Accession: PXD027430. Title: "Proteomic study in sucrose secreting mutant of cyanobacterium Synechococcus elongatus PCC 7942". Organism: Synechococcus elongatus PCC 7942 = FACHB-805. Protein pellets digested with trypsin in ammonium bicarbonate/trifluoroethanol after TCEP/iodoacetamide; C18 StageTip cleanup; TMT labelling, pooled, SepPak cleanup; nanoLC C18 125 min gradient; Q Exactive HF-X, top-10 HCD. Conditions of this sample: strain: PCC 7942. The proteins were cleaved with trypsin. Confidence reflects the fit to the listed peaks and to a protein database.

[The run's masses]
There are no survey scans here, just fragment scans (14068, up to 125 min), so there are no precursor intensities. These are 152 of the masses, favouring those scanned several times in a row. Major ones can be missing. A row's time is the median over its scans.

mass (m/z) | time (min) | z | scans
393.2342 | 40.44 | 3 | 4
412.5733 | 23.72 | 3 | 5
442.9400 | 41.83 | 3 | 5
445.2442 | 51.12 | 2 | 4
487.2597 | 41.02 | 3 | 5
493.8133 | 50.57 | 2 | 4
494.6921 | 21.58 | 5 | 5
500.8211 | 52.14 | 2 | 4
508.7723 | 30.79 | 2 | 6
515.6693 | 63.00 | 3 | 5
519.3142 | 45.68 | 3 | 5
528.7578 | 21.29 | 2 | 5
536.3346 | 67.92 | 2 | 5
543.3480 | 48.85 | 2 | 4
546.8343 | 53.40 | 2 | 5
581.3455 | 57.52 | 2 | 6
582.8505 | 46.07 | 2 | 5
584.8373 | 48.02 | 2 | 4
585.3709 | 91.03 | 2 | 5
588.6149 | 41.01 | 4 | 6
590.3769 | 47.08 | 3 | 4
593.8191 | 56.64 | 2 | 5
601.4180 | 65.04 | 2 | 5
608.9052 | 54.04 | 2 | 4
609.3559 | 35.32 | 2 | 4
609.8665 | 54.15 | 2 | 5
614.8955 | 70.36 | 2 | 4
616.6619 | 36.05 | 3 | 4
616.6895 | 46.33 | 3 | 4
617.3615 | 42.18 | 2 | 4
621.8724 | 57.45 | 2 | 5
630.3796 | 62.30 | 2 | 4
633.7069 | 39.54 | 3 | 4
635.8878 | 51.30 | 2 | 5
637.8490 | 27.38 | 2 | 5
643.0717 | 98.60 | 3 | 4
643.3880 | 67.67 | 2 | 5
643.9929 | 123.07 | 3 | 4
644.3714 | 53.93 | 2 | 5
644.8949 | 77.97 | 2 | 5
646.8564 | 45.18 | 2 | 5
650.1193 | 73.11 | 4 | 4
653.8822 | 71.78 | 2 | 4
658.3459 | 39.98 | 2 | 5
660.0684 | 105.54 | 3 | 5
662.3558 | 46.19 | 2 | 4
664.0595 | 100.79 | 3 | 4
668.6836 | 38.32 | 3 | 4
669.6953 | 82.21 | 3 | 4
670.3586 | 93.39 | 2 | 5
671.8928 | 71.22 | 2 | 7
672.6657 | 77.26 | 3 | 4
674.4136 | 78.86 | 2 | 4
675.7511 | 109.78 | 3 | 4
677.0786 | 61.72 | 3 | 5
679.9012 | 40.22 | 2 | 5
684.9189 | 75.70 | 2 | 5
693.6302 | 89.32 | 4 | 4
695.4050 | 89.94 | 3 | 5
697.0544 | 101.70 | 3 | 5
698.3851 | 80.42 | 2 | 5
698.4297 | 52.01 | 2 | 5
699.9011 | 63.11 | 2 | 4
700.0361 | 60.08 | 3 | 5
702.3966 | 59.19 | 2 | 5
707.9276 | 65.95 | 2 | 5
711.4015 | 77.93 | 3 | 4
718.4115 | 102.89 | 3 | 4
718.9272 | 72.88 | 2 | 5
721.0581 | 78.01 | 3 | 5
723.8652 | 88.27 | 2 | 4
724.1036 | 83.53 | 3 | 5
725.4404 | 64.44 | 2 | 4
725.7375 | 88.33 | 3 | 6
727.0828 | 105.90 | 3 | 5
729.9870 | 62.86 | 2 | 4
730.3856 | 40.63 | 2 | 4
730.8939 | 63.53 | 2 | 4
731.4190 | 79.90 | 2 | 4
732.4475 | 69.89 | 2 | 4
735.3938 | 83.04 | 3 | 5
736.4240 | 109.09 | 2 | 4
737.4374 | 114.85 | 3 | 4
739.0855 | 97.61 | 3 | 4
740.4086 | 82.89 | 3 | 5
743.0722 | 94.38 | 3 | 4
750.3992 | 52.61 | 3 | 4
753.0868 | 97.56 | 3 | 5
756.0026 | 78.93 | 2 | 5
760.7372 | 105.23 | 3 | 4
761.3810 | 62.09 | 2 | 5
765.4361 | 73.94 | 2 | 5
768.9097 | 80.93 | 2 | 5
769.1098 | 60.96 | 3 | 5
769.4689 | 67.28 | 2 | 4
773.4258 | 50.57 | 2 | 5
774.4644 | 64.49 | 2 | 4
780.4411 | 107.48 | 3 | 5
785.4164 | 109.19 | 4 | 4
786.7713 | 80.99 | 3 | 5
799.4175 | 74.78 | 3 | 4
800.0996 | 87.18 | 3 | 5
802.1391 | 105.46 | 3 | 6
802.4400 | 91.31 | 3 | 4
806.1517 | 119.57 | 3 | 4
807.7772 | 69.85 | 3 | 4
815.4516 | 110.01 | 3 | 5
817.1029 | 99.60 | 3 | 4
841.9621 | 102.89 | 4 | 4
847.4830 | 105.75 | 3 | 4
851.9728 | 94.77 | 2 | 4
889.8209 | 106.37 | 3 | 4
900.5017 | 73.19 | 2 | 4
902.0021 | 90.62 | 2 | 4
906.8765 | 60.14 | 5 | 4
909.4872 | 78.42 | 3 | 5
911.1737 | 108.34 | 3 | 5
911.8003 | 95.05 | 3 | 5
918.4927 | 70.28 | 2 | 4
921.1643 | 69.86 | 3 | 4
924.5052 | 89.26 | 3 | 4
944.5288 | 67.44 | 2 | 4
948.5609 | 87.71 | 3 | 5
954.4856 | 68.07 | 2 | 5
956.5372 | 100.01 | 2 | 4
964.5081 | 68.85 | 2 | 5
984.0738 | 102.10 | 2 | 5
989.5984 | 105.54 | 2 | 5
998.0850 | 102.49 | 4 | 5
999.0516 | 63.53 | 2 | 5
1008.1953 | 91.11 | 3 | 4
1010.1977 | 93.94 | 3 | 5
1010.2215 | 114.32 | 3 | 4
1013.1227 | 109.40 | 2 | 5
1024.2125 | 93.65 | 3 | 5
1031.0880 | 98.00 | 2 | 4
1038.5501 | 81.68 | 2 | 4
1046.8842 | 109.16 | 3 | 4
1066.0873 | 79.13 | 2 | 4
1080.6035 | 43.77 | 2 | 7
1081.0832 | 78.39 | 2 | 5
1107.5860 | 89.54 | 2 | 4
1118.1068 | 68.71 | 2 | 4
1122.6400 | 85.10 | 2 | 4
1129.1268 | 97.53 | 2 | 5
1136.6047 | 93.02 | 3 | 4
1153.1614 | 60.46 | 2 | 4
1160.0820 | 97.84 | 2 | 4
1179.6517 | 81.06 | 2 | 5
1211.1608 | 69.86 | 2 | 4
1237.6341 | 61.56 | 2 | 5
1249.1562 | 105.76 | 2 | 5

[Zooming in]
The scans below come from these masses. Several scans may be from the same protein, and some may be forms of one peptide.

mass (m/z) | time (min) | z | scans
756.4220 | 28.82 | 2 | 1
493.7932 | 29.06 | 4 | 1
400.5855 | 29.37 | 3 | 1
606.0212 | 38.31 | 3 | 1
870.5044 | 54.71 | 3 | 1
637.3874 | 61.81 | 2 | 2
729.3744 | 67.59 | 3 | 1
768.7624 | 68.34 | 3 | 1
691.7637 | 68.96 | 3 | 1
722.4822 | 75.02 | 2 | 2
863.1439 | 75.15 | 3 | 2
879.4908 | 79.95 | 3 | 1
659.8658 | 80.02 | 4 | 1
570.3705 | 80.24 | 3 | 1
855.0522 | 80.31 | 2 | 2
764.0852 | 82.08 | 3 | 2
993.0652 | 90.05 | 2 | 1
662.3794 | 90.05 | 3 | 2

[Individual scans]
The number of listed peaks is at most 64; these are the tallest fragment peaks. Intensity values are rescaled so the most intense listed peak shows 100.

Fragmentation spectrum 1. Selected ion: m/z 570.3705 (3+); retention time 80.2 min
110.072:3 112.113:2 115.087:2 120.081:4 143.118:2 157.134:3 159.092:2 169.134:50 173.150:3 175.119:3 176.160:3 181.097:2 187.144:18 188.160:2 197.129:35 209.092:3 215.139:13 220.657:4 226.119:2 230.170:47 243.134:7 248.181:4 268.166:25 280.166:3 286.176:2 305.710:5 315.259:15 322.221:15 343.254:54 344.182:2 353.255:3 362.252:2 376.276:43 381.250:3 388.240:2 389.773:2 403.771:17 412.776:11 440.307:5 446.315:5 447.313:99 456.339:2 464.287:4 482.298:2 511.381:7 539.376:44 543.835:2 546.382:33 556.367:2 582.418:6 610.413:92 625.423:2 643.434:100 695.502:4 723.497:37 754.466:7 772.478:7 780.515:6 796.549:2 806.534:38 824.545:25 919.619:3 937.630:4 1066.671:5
Labelled peaks: 169.134 int(PV-CO) | 187.144 int(LT-CO) | 197.129 int(PV) | 215.139 int(LT) | 230.170 intact tag | 243.134 int(LE) | 268.166 int(PVA) | 286.176 int(ALT) | 315.259 a1 | 322.221 y4 2+ | 343.254 b1 | 344.182 int(TLE) | 376.276 y1 | 381.250 int(PVAL) | 440.307 b2 | 447.313 y2 | 482.298 int(PVALT) | 511.381 a3 | 539.376 b3 | 546.382 y3 | 582.418 a4 | 610.413 b4 | 625.423 y4-H2O | 643.434 y4 | 695.502 a5 | 723.497 b5 | 754.466 y5-H2O | 772.478 y5 | 796.549 a6 | 806.534 b6-H2O | 824.545 b6 | 919.619 b7-H2O | 937.630 b7 | 1066.671 b8
Assignment: [+229.1629]-LPVALTLEPVAK[+229.1629]
Confidence: 99%
Source protein: histidine kinase (Synpcc7942_1014, Q31PH5)

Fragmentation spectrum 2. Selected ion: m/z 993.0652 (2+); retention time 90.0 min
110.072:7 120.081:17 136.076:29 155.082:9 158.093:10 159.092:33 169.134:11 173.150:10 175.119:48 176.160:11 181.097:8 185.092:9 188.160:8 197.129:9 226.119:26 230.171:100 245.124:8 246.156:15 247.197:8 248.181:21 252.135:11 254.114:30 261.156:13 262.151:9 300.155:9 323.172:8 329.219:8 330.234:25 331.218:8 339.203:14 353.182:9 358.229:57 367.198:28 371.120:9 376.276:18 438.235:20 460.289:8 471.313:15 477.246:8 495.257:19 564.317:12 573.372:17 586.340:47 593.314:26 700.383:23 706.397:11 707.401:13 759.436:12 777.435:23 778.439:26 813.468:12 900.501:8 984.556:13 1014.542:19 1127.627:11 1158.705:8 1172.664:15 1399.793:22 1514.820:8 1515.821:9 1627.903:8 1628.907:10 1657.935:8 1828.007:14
Labelled peaks: 158.093 y1-NH3 | 175.119 y1 | 230.171 intact tag | 245.124 y2-NH3 | 262.151 y2 | 300.155 int(GEI) | 330.234 a1 | 358.229 b1 | 460.289 y4 | 471.313 b2 | 573.372 y5 | 586.340 b3 | 700.383 b4 | 759.436 y7 | 813.468 b5 | 900.501 b6 | 984.556 prec-NH3 2+ | 1014.542 b7 | 1127.627 b8 | 1172.664 y11 | 1399.793 y13 | 1514.820 y14 | 1515.821 y14 isotope | 1627.903 y15 | 1628.907 y15 isotope
Assignment: [+229.1629]-QLDNLSNLVGEIVVSR
Confidence: 99%
Source protein: histidine kinase (Synpcc7942_1014, Q31PH5)

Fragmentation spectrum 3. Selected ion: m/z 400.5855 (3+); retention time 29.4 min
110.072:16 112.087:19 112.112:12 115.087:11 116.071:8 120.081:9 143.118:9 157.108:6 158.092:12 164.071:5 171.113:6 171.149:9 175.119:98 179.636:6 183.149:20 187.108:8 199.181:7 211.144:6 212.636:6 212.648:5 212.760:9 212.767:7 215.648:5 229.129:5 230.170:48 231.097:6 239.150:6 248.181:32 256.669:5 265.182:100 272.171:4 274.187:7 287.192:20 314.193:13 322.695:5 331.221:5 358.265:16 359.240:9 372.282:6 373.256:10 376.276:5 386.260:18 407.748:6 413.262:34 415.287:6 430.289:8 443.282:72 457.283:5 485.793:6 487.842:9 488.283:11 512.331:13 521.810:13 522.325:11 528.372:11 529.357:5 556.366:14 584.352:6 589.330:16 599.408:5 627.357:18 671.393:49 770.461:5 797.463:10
Labelled peaks: 112.087 imm R-NH3 | 143.118 int(GL-CO) | 157.108 y1-H2O | 158.092 y1-NH3 | 171.113 int(GL) | 175.119 y1 | 215.648 y3 2+ | 230.170 intact tag | 256.669 y4-NH3 2+ | 265.182 y4 2+ | 287.192 b1 | 314.193 y2-NH3 | 322.695 y5 2+ | 331.221 y2 | 358.265 a2 | 386.260 b2 | 407.748 y7 2+ | 413.262 y3-NH3 | 415.287 a3 | 430.289 y3 | 443.282 b3 | 457.283 y8 2+ | 512.331 y4-NH3 | 528.372 a4 | 529.357 y4 | 556.366 b4 | 627.357 y5-NH3 | 671.393 b5 | 770.461 b6 | 797.463 y7-NH3
Assignment: [+229.1629]-GVGLDVVRR
Confidence: 99%
Source protein: histidine kinase (Synpcc7942_1014, Q31PH5)

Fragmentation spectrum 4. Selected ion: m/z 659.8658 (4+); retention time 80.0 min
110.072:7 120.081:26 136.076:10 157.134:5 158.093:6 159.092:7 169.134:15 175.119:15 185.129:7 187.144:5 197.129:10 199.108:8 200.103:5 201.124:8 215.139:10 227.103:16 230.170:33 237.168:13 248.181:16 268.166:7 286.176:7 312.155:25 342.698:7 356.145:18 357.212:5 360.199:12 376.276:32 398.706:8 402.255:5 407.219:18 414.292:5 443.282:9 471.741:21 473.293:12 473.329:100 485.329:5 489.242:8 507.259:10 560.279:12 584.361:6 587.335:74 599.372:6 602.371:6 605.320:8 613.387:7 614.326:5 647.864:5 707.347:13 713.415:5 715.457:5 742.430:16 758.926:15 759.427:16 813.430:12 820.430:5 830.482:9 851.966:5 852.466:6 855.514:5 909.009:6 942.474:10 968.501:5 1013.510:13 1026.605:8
Labelled peaks: 230.170 intact tag | 237.168 y2 2+ | 268.166 int(ALT-H2O) | 286.176 int(ALT) | 312.155 int(PVD) | 356.145 int(PEE) | 357.212 int(TLAA) | 376.276 y1 | 402.255 b2 | 473.293 b3 | 473.329 y2 | 584.361 y3-H2O | 587.335 b4 | 602.371 y3 | 715.457 y4 | 813.430 b6 | 830.482 y5 | 942.474 b7 | 1013.510 b8 | 1026.605 y7
Assignment: [+229.1629]-TAANPEEALTLAAQPVDLEPK[+229.1629]
Confidence: 90%
Source protein: Uncharacterized protein (Synpcc7942_1674, Q31ML5)

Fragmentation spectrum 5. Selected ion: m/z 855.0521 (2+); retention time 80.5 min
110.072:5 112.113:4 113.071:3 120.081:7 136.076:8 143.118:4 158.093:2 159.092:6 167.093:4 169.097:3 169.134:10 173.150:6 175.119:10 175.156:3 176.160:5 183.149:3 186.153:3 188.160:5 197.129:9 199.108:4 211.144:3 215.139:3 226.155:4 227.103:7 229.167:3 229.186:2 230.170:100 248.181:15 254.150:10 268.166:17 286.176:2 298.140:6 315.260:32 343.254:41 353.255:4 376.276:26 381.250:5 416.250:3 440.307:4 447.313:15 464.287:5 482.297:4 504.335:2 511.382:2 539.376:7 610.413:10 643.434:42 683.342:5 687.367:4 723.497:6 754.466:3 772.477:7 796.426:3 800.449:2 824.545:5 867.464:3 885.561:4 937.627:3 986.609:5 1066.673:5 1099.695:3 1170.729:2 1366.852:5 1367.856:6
The same neutral mass as scan 1, at another charge and at about the same time. Recurring here: scan 1's b5, b6, b7, b8, y1, y2, y4 and y5.
Labelled peaks: 169.134 int(PV-CO) | 197.129 int(PV) | 199.108 int(EP-CO) | 215.139 int(LT) | 227.103 int(EP) | 230.170 intact tag | 268.166 int(PVA) | 286.176 int(ALT) | 315.260 a1 | 343.254 b1 | 376.276 y1 | 381.250 int(PVAL) | 440.307 b2 | 447.313 y2 | 482.297 int(PVALT) | 511.382 a3 | 539.376 b3 | 610.413 b4 | 643.434 y4 | 723.497 b5 | 754.466 y5-H2O | 772.477 y5 | 824.545 b6 | 885.561 y6 | 937.627 b7 | 986.609 y7 | 1066.673 b8 | 1099.695 y8 | 1170.729 y9 | 1366.852 y11 | 1367.856 y11 isotope
Assignment: [+229.1629]-LPVALTLEPVAK[+229.1629]
Confidence: 99%
Source protein: histidine kinase (Synpcc7942_1014, Q31PH5)

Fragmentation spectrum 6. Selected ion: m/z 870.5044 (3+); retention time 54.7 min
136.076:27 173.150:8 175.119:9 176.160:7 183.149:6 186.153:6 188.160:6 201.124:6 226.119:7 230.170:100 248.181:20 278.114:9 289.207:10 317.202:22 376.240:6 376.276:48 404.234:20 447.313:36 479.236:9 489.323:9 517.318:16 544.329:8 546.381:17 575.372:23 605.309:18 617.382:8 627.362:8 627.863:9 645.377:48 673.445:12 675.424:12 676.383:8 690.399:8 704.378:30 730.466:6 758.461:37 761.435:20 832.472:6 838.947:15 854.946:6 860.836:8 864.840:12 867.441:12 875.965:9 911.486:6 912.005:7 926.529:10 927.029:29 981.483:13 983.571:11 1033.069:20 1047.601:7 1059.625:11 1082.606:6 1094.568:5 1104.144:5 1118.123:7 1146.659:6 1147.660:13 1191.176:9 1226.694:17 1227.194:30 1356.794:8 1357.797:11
Labelled peaks: 230.170 intact tag | 289.207 a1 | 317.202 b1 | 376.240 a2 | 376.276 y1 | 404.234 b2 | 447.313 y2 | 489.323 a3 | 517.318 b3 | 546.381 y3 | 617.382 a4 | 627.362 b9 2+ | 627.863 b9 2+ isotope | 645.377 b4 | 675.424 y4 | 730.466 a5 | 758.461 b5 | 926.529 y15 2+ | 983.571 b7 | 1059.625 y8 | 1146.659 y9 | 1356.794 y11 | 1357.797 y11 isotope
Assignment: [+229.1629]-SSLQLPQNRPISPSSIEVAK[+229.1629]
Confidence: 99%
Source protein: Uncharacterized protein (Synpcc7942_1674, Q31ML5)

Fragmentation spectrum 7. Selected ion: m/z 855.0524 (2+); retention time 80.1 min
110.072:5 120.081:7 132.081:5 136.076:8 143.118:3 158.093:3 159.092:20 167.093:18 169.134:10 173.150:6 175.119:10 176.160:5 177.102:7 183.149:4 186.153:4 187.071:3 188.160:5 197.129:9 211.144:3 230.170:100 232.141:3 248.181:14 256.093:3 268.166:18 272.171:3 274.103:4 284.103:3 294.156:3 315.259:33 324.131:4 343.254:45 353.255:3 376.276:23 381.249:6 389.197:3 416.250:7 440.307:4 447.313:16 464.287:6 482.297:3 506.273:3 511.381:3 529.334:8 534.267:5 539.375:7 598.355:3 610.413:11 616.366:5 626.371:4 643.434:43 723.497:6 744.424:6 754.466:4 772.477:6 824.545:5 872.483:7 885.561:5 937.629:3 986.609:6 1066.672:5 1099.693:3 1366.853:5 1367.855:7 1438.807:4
The same neutral mass as scan 1, in a different charge state and at about the same time. Shared peaks include that scan's b5, b6, b7, b8, y1, y2, y4 and y5.
Labelled peaks: 230.170 intact tag | 268.166 int(PVA) | 315.259 a1 | 343.254 b1 | 376.276 y1 | 381.249 int(PVAL) | 440.307 b2 | 447.313 y2 | 482.297 int(PVALT) | 511.381 a3 | 539.375 b3 | 610.413 b4 | 643.434 y4 | 723.497 b5 | 754.466 y5-H2O | 772.477 y5 | 824.545 b6 | 885.561 y6 | 937.629 b7 | 986.609 y7 | 1066.672 b8 | 1099.693 y8 | 1366.853 y11 | 1367.855 y11 isotope
Assignment: [+229.1629]-LPVALTLEPVAK[+229.1629]
Confidence: 99%
Source protein: histidine kinase (Synpcc7942_1014, Q31PH5)

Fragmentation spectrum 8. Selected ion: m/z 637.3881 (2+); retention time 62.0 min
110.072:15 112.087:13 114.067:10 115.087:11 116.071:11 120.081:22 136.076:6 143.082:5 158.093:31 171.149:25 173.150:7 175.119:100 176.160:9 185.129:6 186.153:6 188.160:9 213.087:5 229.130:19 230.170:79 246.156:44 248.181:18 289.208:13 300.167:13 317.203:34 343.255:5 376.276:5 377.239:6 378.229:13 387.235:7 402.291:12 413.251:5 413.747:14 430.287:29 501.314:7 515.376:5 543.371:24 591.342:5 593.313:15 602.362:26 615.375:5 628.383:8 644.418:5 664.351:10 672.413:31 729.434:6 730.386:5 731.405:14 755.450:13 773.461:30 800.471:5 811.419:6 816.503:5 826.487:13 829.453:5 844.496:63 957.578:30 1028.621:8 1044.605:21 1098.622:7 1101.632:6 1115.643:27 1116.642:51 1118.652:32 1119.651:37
Labelled peaks: 112.087 imm R-NH3 | 115.087 int(AA-CO) | 143.082 int(AA) | 158.093 y1-NH3 | 175.119 y1 | 185.129 int(AL) | 229.130 y2-NH3 | 230.170 intact tag | 246.156 y2 | 289.208 a1 | 300.167 y3-NH3 | 317.203 b1 | 402.291 a2 | 413.251 y4-NH3 | 413.747 y8-H2O 2+ | 430.287 b2 | 501.314 y5 | 515.376 a3 | 543.371 b3 | 602.362 y6 | 628.383 prec-H2O 2+ | 644.418 a4 | 672.413 b4 | 731.405 y7 | 755.450 b5-H2O | 773.461 b5 | 816.503 a6 | 826.487 b6-H2O | 844.496 b6 | 957.578 b7 | 1028.621 b8
Assignment: [+229.1629]-SLLETALAAR
Confidence: 99%
Source protein: histidine kinase (Synpcc7942_1014, Q31PH5)

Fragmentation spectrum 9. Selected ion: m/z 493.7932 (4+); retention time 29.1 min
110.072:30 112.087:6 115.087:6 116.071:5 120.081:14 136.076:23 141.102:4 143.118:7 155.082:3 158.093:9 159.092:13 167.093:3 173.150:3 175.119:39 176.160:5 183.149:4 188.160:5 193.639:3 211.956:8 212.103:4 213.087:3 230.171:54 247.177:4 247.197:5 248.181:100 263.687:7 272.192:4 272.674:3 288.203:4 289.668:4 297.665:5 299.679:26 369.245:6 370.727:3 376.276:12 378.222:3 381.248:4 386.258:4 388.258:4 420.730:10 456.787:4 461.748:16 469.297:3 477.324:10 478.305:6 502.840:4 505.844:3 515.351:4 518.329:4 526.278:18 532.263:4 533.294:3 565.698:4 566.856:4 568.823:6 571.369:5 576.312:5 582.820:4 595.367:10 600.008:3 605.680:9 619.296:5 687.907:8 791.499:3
Labelled peaks: 112.087 imm R-NH3 | 136.076 imm Y | 158.093 y1-NH3 | 175.119 y1 | 193.639 b1 2+ | 230.171 intact tag | 299.679 b3 2+ | 420.730 b6 2+ | 515.351 y2-NH3 | 518.329 y6 2+ | 526.278 b8 2+ | 566.856 y7 2+ | 582.820 b9 2+ | 595.367 y8 2+ | 687.907 y10 2+ | 791.499 y4-NH3
Assignment: [+229.1629]-RPDGQGPNIYLK[+229.1629]R
Confidence: 99%
Source protein: Tryptophan synthase beta chain (trpB, Q31L96)

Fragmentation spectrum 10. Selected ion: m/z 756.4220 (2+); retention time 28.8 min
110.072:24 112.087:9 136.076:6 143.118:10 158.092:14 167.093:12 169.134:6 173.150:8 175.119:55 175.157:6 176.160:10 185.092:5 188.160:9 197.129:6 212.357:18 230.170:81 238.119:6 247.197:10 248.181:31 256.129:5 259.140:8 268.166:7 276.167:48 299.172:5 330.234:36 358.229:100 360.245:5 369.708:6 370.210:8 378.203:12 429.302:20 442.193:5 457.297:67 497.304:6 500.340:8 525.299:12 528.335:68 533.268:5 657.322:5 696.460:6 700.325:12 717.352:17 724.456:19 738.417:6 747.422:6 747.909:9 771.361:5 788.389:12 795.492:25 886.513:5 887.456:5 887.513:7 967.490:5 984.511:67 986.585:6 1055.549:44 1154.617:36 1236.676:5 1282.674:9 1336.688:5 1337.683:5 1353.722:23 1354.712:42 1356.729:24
Labelled peaks: 112.087 imm R-NH3 | 158.092 y1-NH3 | 169.134 int(PV-CO) | 175.119 y1 | 185.092 int(PS) | 197.129 int(PV) | 230.170 intact tag | 238.119 int(APS-H2O) | 256.129 int(APS) | 259.140 y2-NH3 | 268.166 int(VAP) | 276.167 y2 | 330.234 a1 | 358.229 b1 | 429.302 a2 | 442.193 int(PSAGE) | 457.297 b2 | 500.340 a3 | 528.335 b3 | 533.268 y5 | 696.460 a5 | 700.325 y7-NH3 | 717.352 y7 | 724.456 b5 | 747.422 prec-H2O 2+ | 747.909 prec-NH3 2+ | 771.361 y8-NH3 | 788.389 y8 | 795.492 b6 | 887.456 y9 | 967.490 y10-NH3 | 984.511 y10 | 1055.549 y11 | 1154.617 y12 | 1236.676 b11
Assignment: [+229.1629]-QVAPVAPSAGETR
Confidence: 99%
Source protein: histidine kinase (Synpcc7942_1014, Q31PH5)

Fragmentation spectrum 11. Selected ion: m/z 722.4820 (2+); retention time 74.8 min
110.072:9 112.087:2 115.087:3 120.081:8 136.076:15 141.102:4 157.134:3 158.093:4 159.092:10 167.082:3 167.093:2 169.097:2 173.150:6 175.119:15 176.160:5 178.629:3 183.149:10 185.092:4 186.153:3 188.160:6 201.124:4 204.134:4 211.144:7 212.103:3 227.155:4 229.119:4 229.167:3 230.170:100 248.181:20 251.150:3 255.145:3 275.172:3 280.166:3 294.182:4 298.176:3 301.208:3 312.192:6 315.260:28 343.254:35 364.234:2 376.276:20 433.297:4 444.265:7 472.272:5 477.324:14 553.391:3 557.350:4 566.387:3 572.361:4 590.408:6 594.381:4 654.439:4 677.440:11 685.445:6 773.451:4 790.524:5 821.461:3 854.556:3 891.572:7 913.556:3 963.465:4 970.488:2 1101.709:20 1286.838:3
Labelled peaks: 230.170 intact tag | 294.182 int(PLT-H2O) | 312.192 int(PLT) | 315.260 a1 | 343.254 b1 | 376.276 y1 | 477.324 y2 | 553.391 b3 | 590.408 y3 | 654.439 b4 | 677.440 y4 | 790.524 y5 | 854.556 b6 | 891.572 y6 | 1101.709 y8
Assignment: [+229.1629]-LPLTLSITK[+229.1629]
Confidence: 99%
Source protein: histidine kinase (Synpcc7942_1014, Q31PH5)

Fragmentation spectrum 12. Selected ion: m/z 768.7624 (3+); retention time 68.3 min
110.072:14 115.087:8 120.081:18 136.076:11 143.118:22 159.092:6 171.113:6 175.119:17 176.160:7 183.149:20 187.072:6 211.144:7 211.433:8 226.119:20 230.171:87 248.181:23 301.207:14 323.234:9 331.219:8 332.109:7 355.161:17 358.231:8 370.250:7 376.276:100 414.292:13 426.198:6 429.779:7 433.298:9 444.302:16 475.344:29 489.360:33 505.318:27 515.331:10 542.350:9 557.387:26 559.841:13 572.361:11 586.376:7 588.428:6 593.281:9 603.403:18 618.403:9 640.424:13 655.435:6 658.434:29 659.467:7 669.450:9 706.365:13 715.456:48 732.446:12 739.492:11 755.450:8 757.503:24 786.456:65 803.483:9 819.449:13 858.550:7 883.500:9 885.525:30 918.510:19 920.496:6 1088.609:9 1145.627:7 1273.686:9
Labelled peaks: 230.171 intact tag | 331.219 b1 | 332.109 int(TDD) | 376.276 y1 | 444.302 b2 | 475.344 y2 | 557.387 b3 | 586.376 y3-NH3 | 603.403 y3 | 640.424 b4-H2O | 658.434 b4 | 732.446 y4 | 739.492 b5-H2O | 757.503 b5 | 786.456 y5-NH3 | 803.483 y5 | 858.550 b6 | 918.510 y6 | 1088.609 b8 | 1145.627 b9 | 1273.686 b11
Assignment: [+229.1629]-TLITVTDDGAGIDAEQVK[+229.1629]
Confidence: 99%
Source protein: histidine kinase (Synpcc7942_1014, Q31PH5)
Probably mixed in: [+229.1629]-IAQIPVGDALVGR (2+, m/z 769.47): 175.119 y1 | 414.292 b2 | 515.331 y5 | 542.350 b3 | 655.435 b4 | 883.500 y9

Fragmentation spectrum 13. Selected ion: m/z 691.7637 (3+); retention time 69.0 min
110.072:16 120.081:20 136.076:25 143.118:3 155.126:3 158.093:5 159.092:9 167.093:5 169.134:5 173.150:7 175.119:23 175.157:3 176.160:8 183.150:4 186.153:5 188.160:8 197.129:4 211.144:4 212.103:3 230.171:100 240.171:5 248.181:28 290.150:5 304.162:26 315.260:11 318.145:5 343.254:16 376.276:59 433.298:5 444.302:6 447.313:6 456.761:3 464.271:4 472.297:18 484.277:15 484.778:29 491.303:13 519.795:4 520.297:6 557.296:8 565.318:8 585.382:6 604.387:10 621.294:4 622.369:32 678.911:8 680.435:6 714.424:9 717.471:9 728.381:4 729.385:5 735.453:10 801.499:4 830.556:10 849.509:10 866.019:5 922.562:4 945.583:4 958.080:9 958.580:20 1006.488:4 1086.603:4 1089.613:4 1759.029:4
Labelled peaks: 230.171 intact tag | 315.260 a1 | 343.254 b1 | 376.276 y1 | 444.302 a2 | 472.297 b2 | 491.303 y2 | 585.382 b3 | 604.387 y3 | 622.369 b7 2+ | 678.911 b8 2+ | 680.435 y8 2+ | 714.424 b4 | 717.471 y4 | 735.453 b9 2+ | 801.499 y10 2+ | 830.556 y5 | 849.509 b11 2+ | 866.019 y11 2+ | 945.583 y6
Assignment: [+229.1629]-LEIEGK[+229.1629]DILIDK[+229.1629]
Confidence: 99%
Source protein: histidine kinase (Synpcc7942_1014, Q31PH5)

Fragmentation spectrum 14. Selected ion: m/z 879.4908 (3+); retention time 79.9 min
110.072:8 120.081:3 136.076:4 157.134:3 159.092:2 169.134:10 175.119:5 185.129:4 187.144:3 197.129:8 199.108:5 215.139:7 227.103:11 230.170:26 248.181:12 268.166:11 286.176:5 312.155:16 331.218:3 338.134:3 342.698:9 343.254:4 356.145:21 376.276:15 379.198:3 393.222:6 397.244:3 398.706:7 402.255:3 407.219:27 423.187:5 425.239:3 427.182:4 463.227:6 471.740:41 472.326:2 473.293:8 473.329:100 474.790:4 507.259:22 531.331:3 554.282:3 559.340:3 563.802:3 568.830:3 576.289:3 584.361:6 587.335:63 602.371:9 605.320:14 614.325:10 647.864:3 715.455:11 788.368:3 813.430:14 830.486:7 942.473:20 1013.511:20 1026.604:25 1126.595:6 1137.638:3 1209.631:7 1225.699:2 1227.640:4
Same neutral mass as scan 4, in a different charge state and at about the same time. Recurring here: scan 4's b7, b8, y1, y2, y3, y4, y5 and y7.
Labelled peaks: 157.134 int(AL-CO) | 169.134 int(PV-CO) | 185.129 int(AL) | 187.144 int(LT-CO) | 197.129 int(PV) | 199.108 int(PE-CO) | 215.139 int(LT) | 227.103 int(PE) | 230.170 intact tag | 268.166 int(ALT-H2O) | 286.176 int(ALT) | 312.155 int(PVD) | 331.218 b1 | 338.134 int(PEE-H2O) | 356.145 int(PEE) | 376.276 y1 | 402.255 b2 | 425.239 int(PVDL) | 427.182 int(PEEA) | 473.293 b3 | 473.329 y2 | 554.282 int(PVDLE) | 559.340 a4 | 568.830 y8-H2O 2+ | 584.361 y3-H2O | 587.335 b4 | 602.371 y3 | 715.455 y4 | 813.430 b6 | 830.486 y5 | 942.473 b7 | 1013.511 b8 | 1026.604 y7 | 1126.595 b9 | 1137.638 y8-NH3 | 1209.631 b10-H2O | 1225.699 y9 | 1227.640 b10
Assignment: [+229.1629]-TAANPEEALTLAAQPVDLEPK[+229.1629]
Confidence: 99%
Source protein: Uncharacterized protein (Synpcc7942_1674, Q31ML5)

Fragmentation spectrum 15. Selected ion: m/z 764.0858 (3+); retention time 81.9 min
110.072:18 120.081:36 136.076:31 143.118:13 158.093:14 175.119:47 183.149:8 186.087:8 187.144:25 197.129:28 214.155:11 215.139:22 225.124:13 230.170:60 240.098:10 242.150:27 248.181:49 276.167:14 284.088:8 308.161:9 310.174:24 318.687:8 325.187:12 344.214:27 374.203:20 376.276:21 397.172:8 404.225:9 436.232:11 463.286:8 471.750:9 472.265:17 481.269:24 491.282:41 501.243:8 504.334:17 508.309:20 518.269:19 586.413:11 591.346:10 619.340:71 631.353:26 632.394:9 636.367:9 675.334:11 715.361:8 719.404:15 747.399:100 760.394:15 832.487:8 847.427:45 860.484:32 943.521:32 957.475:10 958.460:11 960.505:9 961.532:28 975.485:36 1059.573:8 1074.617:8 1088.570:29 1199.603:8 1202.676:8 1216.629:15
Labelled peaks: 120.081 imm F | 158.093 y1-NH3 | 175.119 y1 | 187.144 int(IT-CO) | 197.129 int(IT-H2O) | 214.155 int(QI-CO) | 215.139 int(IT) | 230.170 intact tag | 242.150 int(QI) | 276.167 y2 | 344.214 b1 | 404.225 y3 | 463.286 a2 | 491.282 b2 | 501.243 y4-NH3 | 518.269 y4 | 591.346 a3 | 619.340 b3 | 631.353 y5 | 719.404 a4 | 747.399 b4 | 760.394 y6 | 832.487 a5 | 847.427 y7 | 860.484 b5 | 943.521 b6-H2O | 957.475 y8-H2O | 958.460 y8-NH3 | 961.532 b6 | 975.485 y8 | 1074.617 b7 | 1088.570 y9 | 1199.603 y10-NH3 | 1202.676 b8 | 1216.629 y10
Assignment: [+229.1629]-NFQQITLQLQSELNQTR
Confidence: 99%
Source protein: histidine kinase (Synpcc7942_1014, Q31PH5)

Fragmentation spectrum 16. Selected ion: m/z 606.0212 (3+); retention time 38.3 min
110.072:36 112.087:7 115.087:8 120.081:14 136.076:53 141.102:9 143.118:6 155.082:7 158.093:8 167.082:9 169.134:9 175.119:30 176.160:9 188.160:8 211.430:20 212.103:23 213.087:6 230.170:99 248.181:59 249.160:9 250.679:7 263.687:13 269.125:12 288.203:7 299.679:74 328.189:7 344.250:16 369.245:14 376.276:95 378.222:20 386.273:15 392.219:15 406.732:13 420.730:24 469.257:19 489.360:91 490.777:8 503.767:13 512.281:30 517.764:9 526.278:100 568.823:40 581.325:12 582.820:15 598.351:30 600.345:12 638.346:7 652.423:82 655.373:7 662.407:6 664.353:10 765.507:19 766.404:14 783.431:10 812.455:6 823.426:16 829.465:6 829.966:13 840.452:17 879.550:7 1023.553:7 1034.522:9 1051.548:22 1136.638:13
Against scan 9, this peptide measures about 156.10 Da lighter. Shared peaks include that scan's b3 2+, b6 2+, b8 2+ and b9 2+.
Labelled peaks: 112.087 imm R-NH3 | 136.076 imm Y | 155.082 int(GP) | 212.103 int(PN) | 213.087 int(PD) | 230.170 intact tag | 269.125 int(GPN) | 299.679 b3 2+ | 328.189 b4 2+ | 376.276 y1 | 386.273 b1 | 392.219 b5 2+ | 420.730 b6 2+ | 469.257 b7 2+ | 489.360 y2 | 517.764 b8-NH3 2+ | 526.278 b8 2+ | 581.325 b3-NH3 | 582.820 b9 2+ | 598.351 b3 | 600.345 prec-NH3 3+ | 638.346 b4-NH3 | 652.423 y3 | 655.373 b4 | 664.353 b10 2+ | 765.507 y4 | 766.404 b5-NH3 | 783.431 b5 | 812.455 a6 | 823.426 b6-NH3 | 840.452 b6 | 879.550 y5 | 1023.553 a8 | 1034.522 b8-NH3 | 1051.548 b8
Assignment: [+229.1629]-RPDGQGPNIYLK[+229.1629]
Confidence: 99%
Source protein: Tryptophan synthase beta chain (trpB, Q31L96)

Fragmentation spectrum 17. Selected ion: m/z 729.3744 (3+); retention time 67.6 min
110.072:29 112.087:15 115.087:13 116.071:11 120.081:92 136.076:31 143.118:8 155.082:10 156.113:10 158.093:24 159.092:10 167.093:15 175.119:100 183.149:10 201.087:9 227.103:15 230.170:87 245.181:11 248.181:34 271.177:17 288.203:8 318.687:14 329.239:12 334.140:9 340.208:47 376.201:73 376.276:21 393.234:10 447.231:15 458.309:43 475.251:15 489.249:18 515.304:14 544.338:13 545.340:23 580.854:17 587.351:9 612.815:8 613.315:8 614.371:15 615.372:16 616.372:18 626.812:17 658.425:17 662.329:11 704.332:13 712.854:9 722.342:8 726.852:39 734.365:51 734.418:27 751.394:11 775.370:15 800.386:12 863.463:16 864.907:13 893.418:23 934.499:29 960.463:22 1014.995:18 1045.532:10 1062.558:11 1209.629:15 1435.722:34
Labelled peaks: 112.087 imm R-NH3 | 120.081 imm F | 136.076 imm Y | 158.093 y1-NH3 | 175.119 y1 | 201.087 int(AE) | 227.103 int(PE) | 230.170 intact tag | 271.177 y2-NH3 | 288.203 y2 | 318.687 b3 2+ | 334.140 int(FEG) | 376.201 b4 2+ | 393.234 b1 | 458.309 y4 | 489.249 b6 2+ | 587.351 y5 | 626.812 b8 2+ | 662.329 b9 2+ | 726.852 b10 2+ | 734.365 b4-NH3 | 734.418 y6 | 751.394 b4 | 800.386 b11 2+ | 863.463 y7 | 864.907 b12 2+ | 893.418 b13 2+ | 934.499 y8 | 960.463 b6-NH3 | 1045.532 y9-NH3 | 1062.558 y9 | 1209.629 y10 | 1435.722 y12
Assignment: [+229.1629]-YSRDPEFQAEFEGLLR
Confidence: 99%
Source protein: Tryptophan synthase beta chain (trpB, Q31L96)

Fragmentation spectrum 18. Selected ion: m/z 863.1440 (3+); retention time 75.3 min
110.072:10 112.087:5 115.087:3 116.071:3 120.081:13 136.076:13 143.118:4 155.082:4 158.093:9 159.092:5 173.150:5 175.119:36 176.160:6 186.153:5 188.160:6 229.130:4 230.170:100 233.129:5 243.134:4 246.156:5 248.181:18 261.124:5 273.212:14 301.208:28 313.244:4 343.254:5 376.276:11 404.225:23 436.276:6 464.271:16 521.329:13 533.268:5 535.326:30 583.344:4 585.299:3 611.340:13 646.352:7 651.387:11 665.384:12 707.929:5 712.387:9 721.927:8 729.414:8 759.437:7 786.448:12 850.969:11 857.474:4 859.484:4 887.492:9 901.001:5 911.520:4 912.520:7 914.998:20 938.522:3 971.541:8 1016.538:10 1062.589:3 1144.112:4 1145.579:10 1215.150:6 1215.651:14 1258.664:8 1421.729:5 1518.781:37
Labelled peaks: 112.087 imm R-NH3 | 120.081 imm F | 136.076 imm Y | 158.093 y1-NH3 | 175.119 y1 | 229.130 y2-NH3 | 230.170 intact tag | 233.129 int(PY-CO) | 243.134 int(LE) | 246.156 y2 | 261.124 int(PY) | 273.212 a1 | 301.208 b1 | 404.225 y4 | 436.276 a2 | 464.271 b2 | 533.268 y5 | 535.326 b5 2+ | 583.344 a3 | 611.340 b3 | 646.352 y6 | 665.384 b7 2+ | 712.387 b4 | 721.927 b8 2+ | 759.437 y7 | 786.448 b9 2+ | 850.969 b10 2+ | 857.474 prec-NH3 3+ | 887.492 y8 | 914.998 b11 2+ | 938.522 y14 2+ | 971.541 b12 2+ | 1016.538 y9 | 1062.589 y16 2+ | 1144.112 y17 2+ | 1145.579 y10 | 1258.664 y11 | 1421.729 y12 | 1518.781 y13
Assignment: [+229.1629]-AYFTK[+229.1629]PYLEEQLLEASAR
Confidence: 99%
Source protein: histidine kinase (Synpcc7942_1014, Q31PH5)

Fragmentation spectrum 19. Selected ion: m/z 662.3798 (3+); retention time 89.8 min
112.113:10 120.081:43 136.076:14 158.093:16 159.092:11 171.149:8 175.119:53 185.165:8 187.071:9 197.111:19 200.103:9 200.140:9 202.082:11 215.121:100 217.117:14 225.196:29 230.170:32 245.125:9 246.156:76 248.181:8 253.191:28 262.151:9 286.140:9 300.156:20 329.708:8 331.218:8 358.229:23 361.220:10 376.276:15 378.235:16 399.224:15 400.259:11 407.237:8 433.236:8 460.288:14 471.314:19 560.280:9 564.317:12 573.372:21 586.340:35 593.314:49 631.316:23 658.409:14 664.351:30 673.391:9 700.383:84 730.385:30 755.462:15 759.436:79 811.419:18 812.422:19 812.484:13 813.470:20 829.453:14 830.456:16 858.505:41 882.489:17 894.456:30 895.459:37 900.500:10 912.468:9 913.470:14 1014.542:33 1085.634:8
Same neutral mass as scan 2, in a different charge state and at about the same time. Shared peaks include that scan's b5, b6, b7, y1, y2, y4, y5 and y7.
Labelled peaks: 158.093 y1-NH3 | 175.119 y1 | 230.170 intact tag | 245.125 y2-NH3 | 262.151 y2 | 286.140 int(VGE) | 300.156 int(GEI) | 358.229 b1 | 361.220 y3 | 399.224 int(LVGE) | 460.288 y4 | 471.314 b2 | 573.372 y5 | 586.340 b3 | 700.383 b4 | 759.436 y7 | 813.470 b5 | 858.505 y8 | 882.489 b6-H2O | 900.500 b6 | 1014.542 b7 | 1085.634 y10
Assignment: [+229.1629]-QLDNLSNLVGEIVVSR
Confidence: 99%
Source protein: histidine kinase (Synpcc7942_1014, Q31PH5)

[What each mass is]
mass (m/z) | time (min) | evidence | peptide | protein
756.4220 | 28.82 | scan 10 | [+229.1629]-QVAPVAPSAGETR | histidine kinase (Q31PH5)
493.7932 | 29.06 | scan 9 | [+229.1629]-RPDGQGPNIYLK[+229.1629]R | trpB
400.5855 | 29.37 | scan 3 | [+229.1629]-GVGLDVVRR | histidine kinase (Q31PH5)
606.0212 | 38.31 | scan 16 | [+229.1629]-RPDGQGPNIYLK[+229.1629] | trpB
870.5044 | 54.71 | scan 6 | [+229.1629]-SSLQLPQNRPISPSSIEVAK[+229.1629] | Uncharacterized protein (Q31ML5)
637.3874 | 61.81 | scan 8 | [+229.1629]-SLLETALAAR | histidine kinase (Q31PH5)
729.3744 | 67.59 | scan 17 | [+229.1629]-YSRDPEFQAEFEGLLR | trpB
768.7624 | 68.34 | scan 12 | [+229.1629]-TLITVTDDGAGIDAEQVK[+229.1629] | histidine kinase (Q31PH5)
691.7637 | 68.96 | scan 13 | [+229.1629]-LEIEGK[+229.1629]DILIDK[+229.1629] | histidine kinase (Q31PH5)
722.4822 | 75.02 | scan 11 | [+229.1629]-LPLTLSITK[+229.1629] | histidine kinase (Q31PH5)
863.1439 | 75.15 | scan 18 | [+229.1629]-AYFTK[+229.1629]PYLEEQLLEASAR | histidine kinase (Q31PH5)
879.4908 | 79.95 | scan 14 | [+229.1629]-TAANPEEALTLAAQPVDLEPK[+229.1629] | Uncharacterized protein (Q31ML5)
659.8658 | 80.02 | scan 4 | [+229.1629]-TAANPEEALTLAAQPVDLEPK[+229.1629] | Uncharacterized protein (Q31ML5)
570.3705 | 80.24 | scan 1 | [+229.1629]-LPVALTLEPVAK[+229.1629] | histidine kinase (Q31PH5)
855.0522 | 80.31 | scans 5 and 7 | [+229.1629]-LPVALTLEPVAK[+229.1629] | histidine kinase (Q31PH5)
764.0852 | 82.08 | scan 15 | [+229.1629]-NFQQITLQLQSELNQTR | histidine kinase (Q31PH5)
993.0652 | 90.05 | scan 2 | [+229.1629]-QLDNLSNLVGEIVVSR | histidine kinase (Q31PH5)
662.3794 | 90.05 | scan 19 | [+229.1629]-QLDNLSNLVGEIVVSR | histidine kinase (Q31PH5)

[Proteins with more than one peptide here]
- Scans 1, 2, 3, 5, 7, 8, 10, 11, 12, 13, 15, 18 and 19: 10 peptides of histidine kinase (Synpcc7942_1014, Q31PH5). These scans cover residues 267-278, 301-316, 354-363, 432-448, 476-487, 537-554, 598-606, 631-639, 787-799 and 903-920 of its 928 residues.
- Scans 4, 6 and 14: 2 peptides of Uncharacterized protein (Synpcc7942_1674, Q31ML5). These scans cover residues 15-55 of its 103 residues.
- Scans 9, 16 and 17: 3 peptides of Tryptophan synthase beta chain (trpB, Q31L96). These scans cover residues 57-72 and 93-105 of its 420 residues.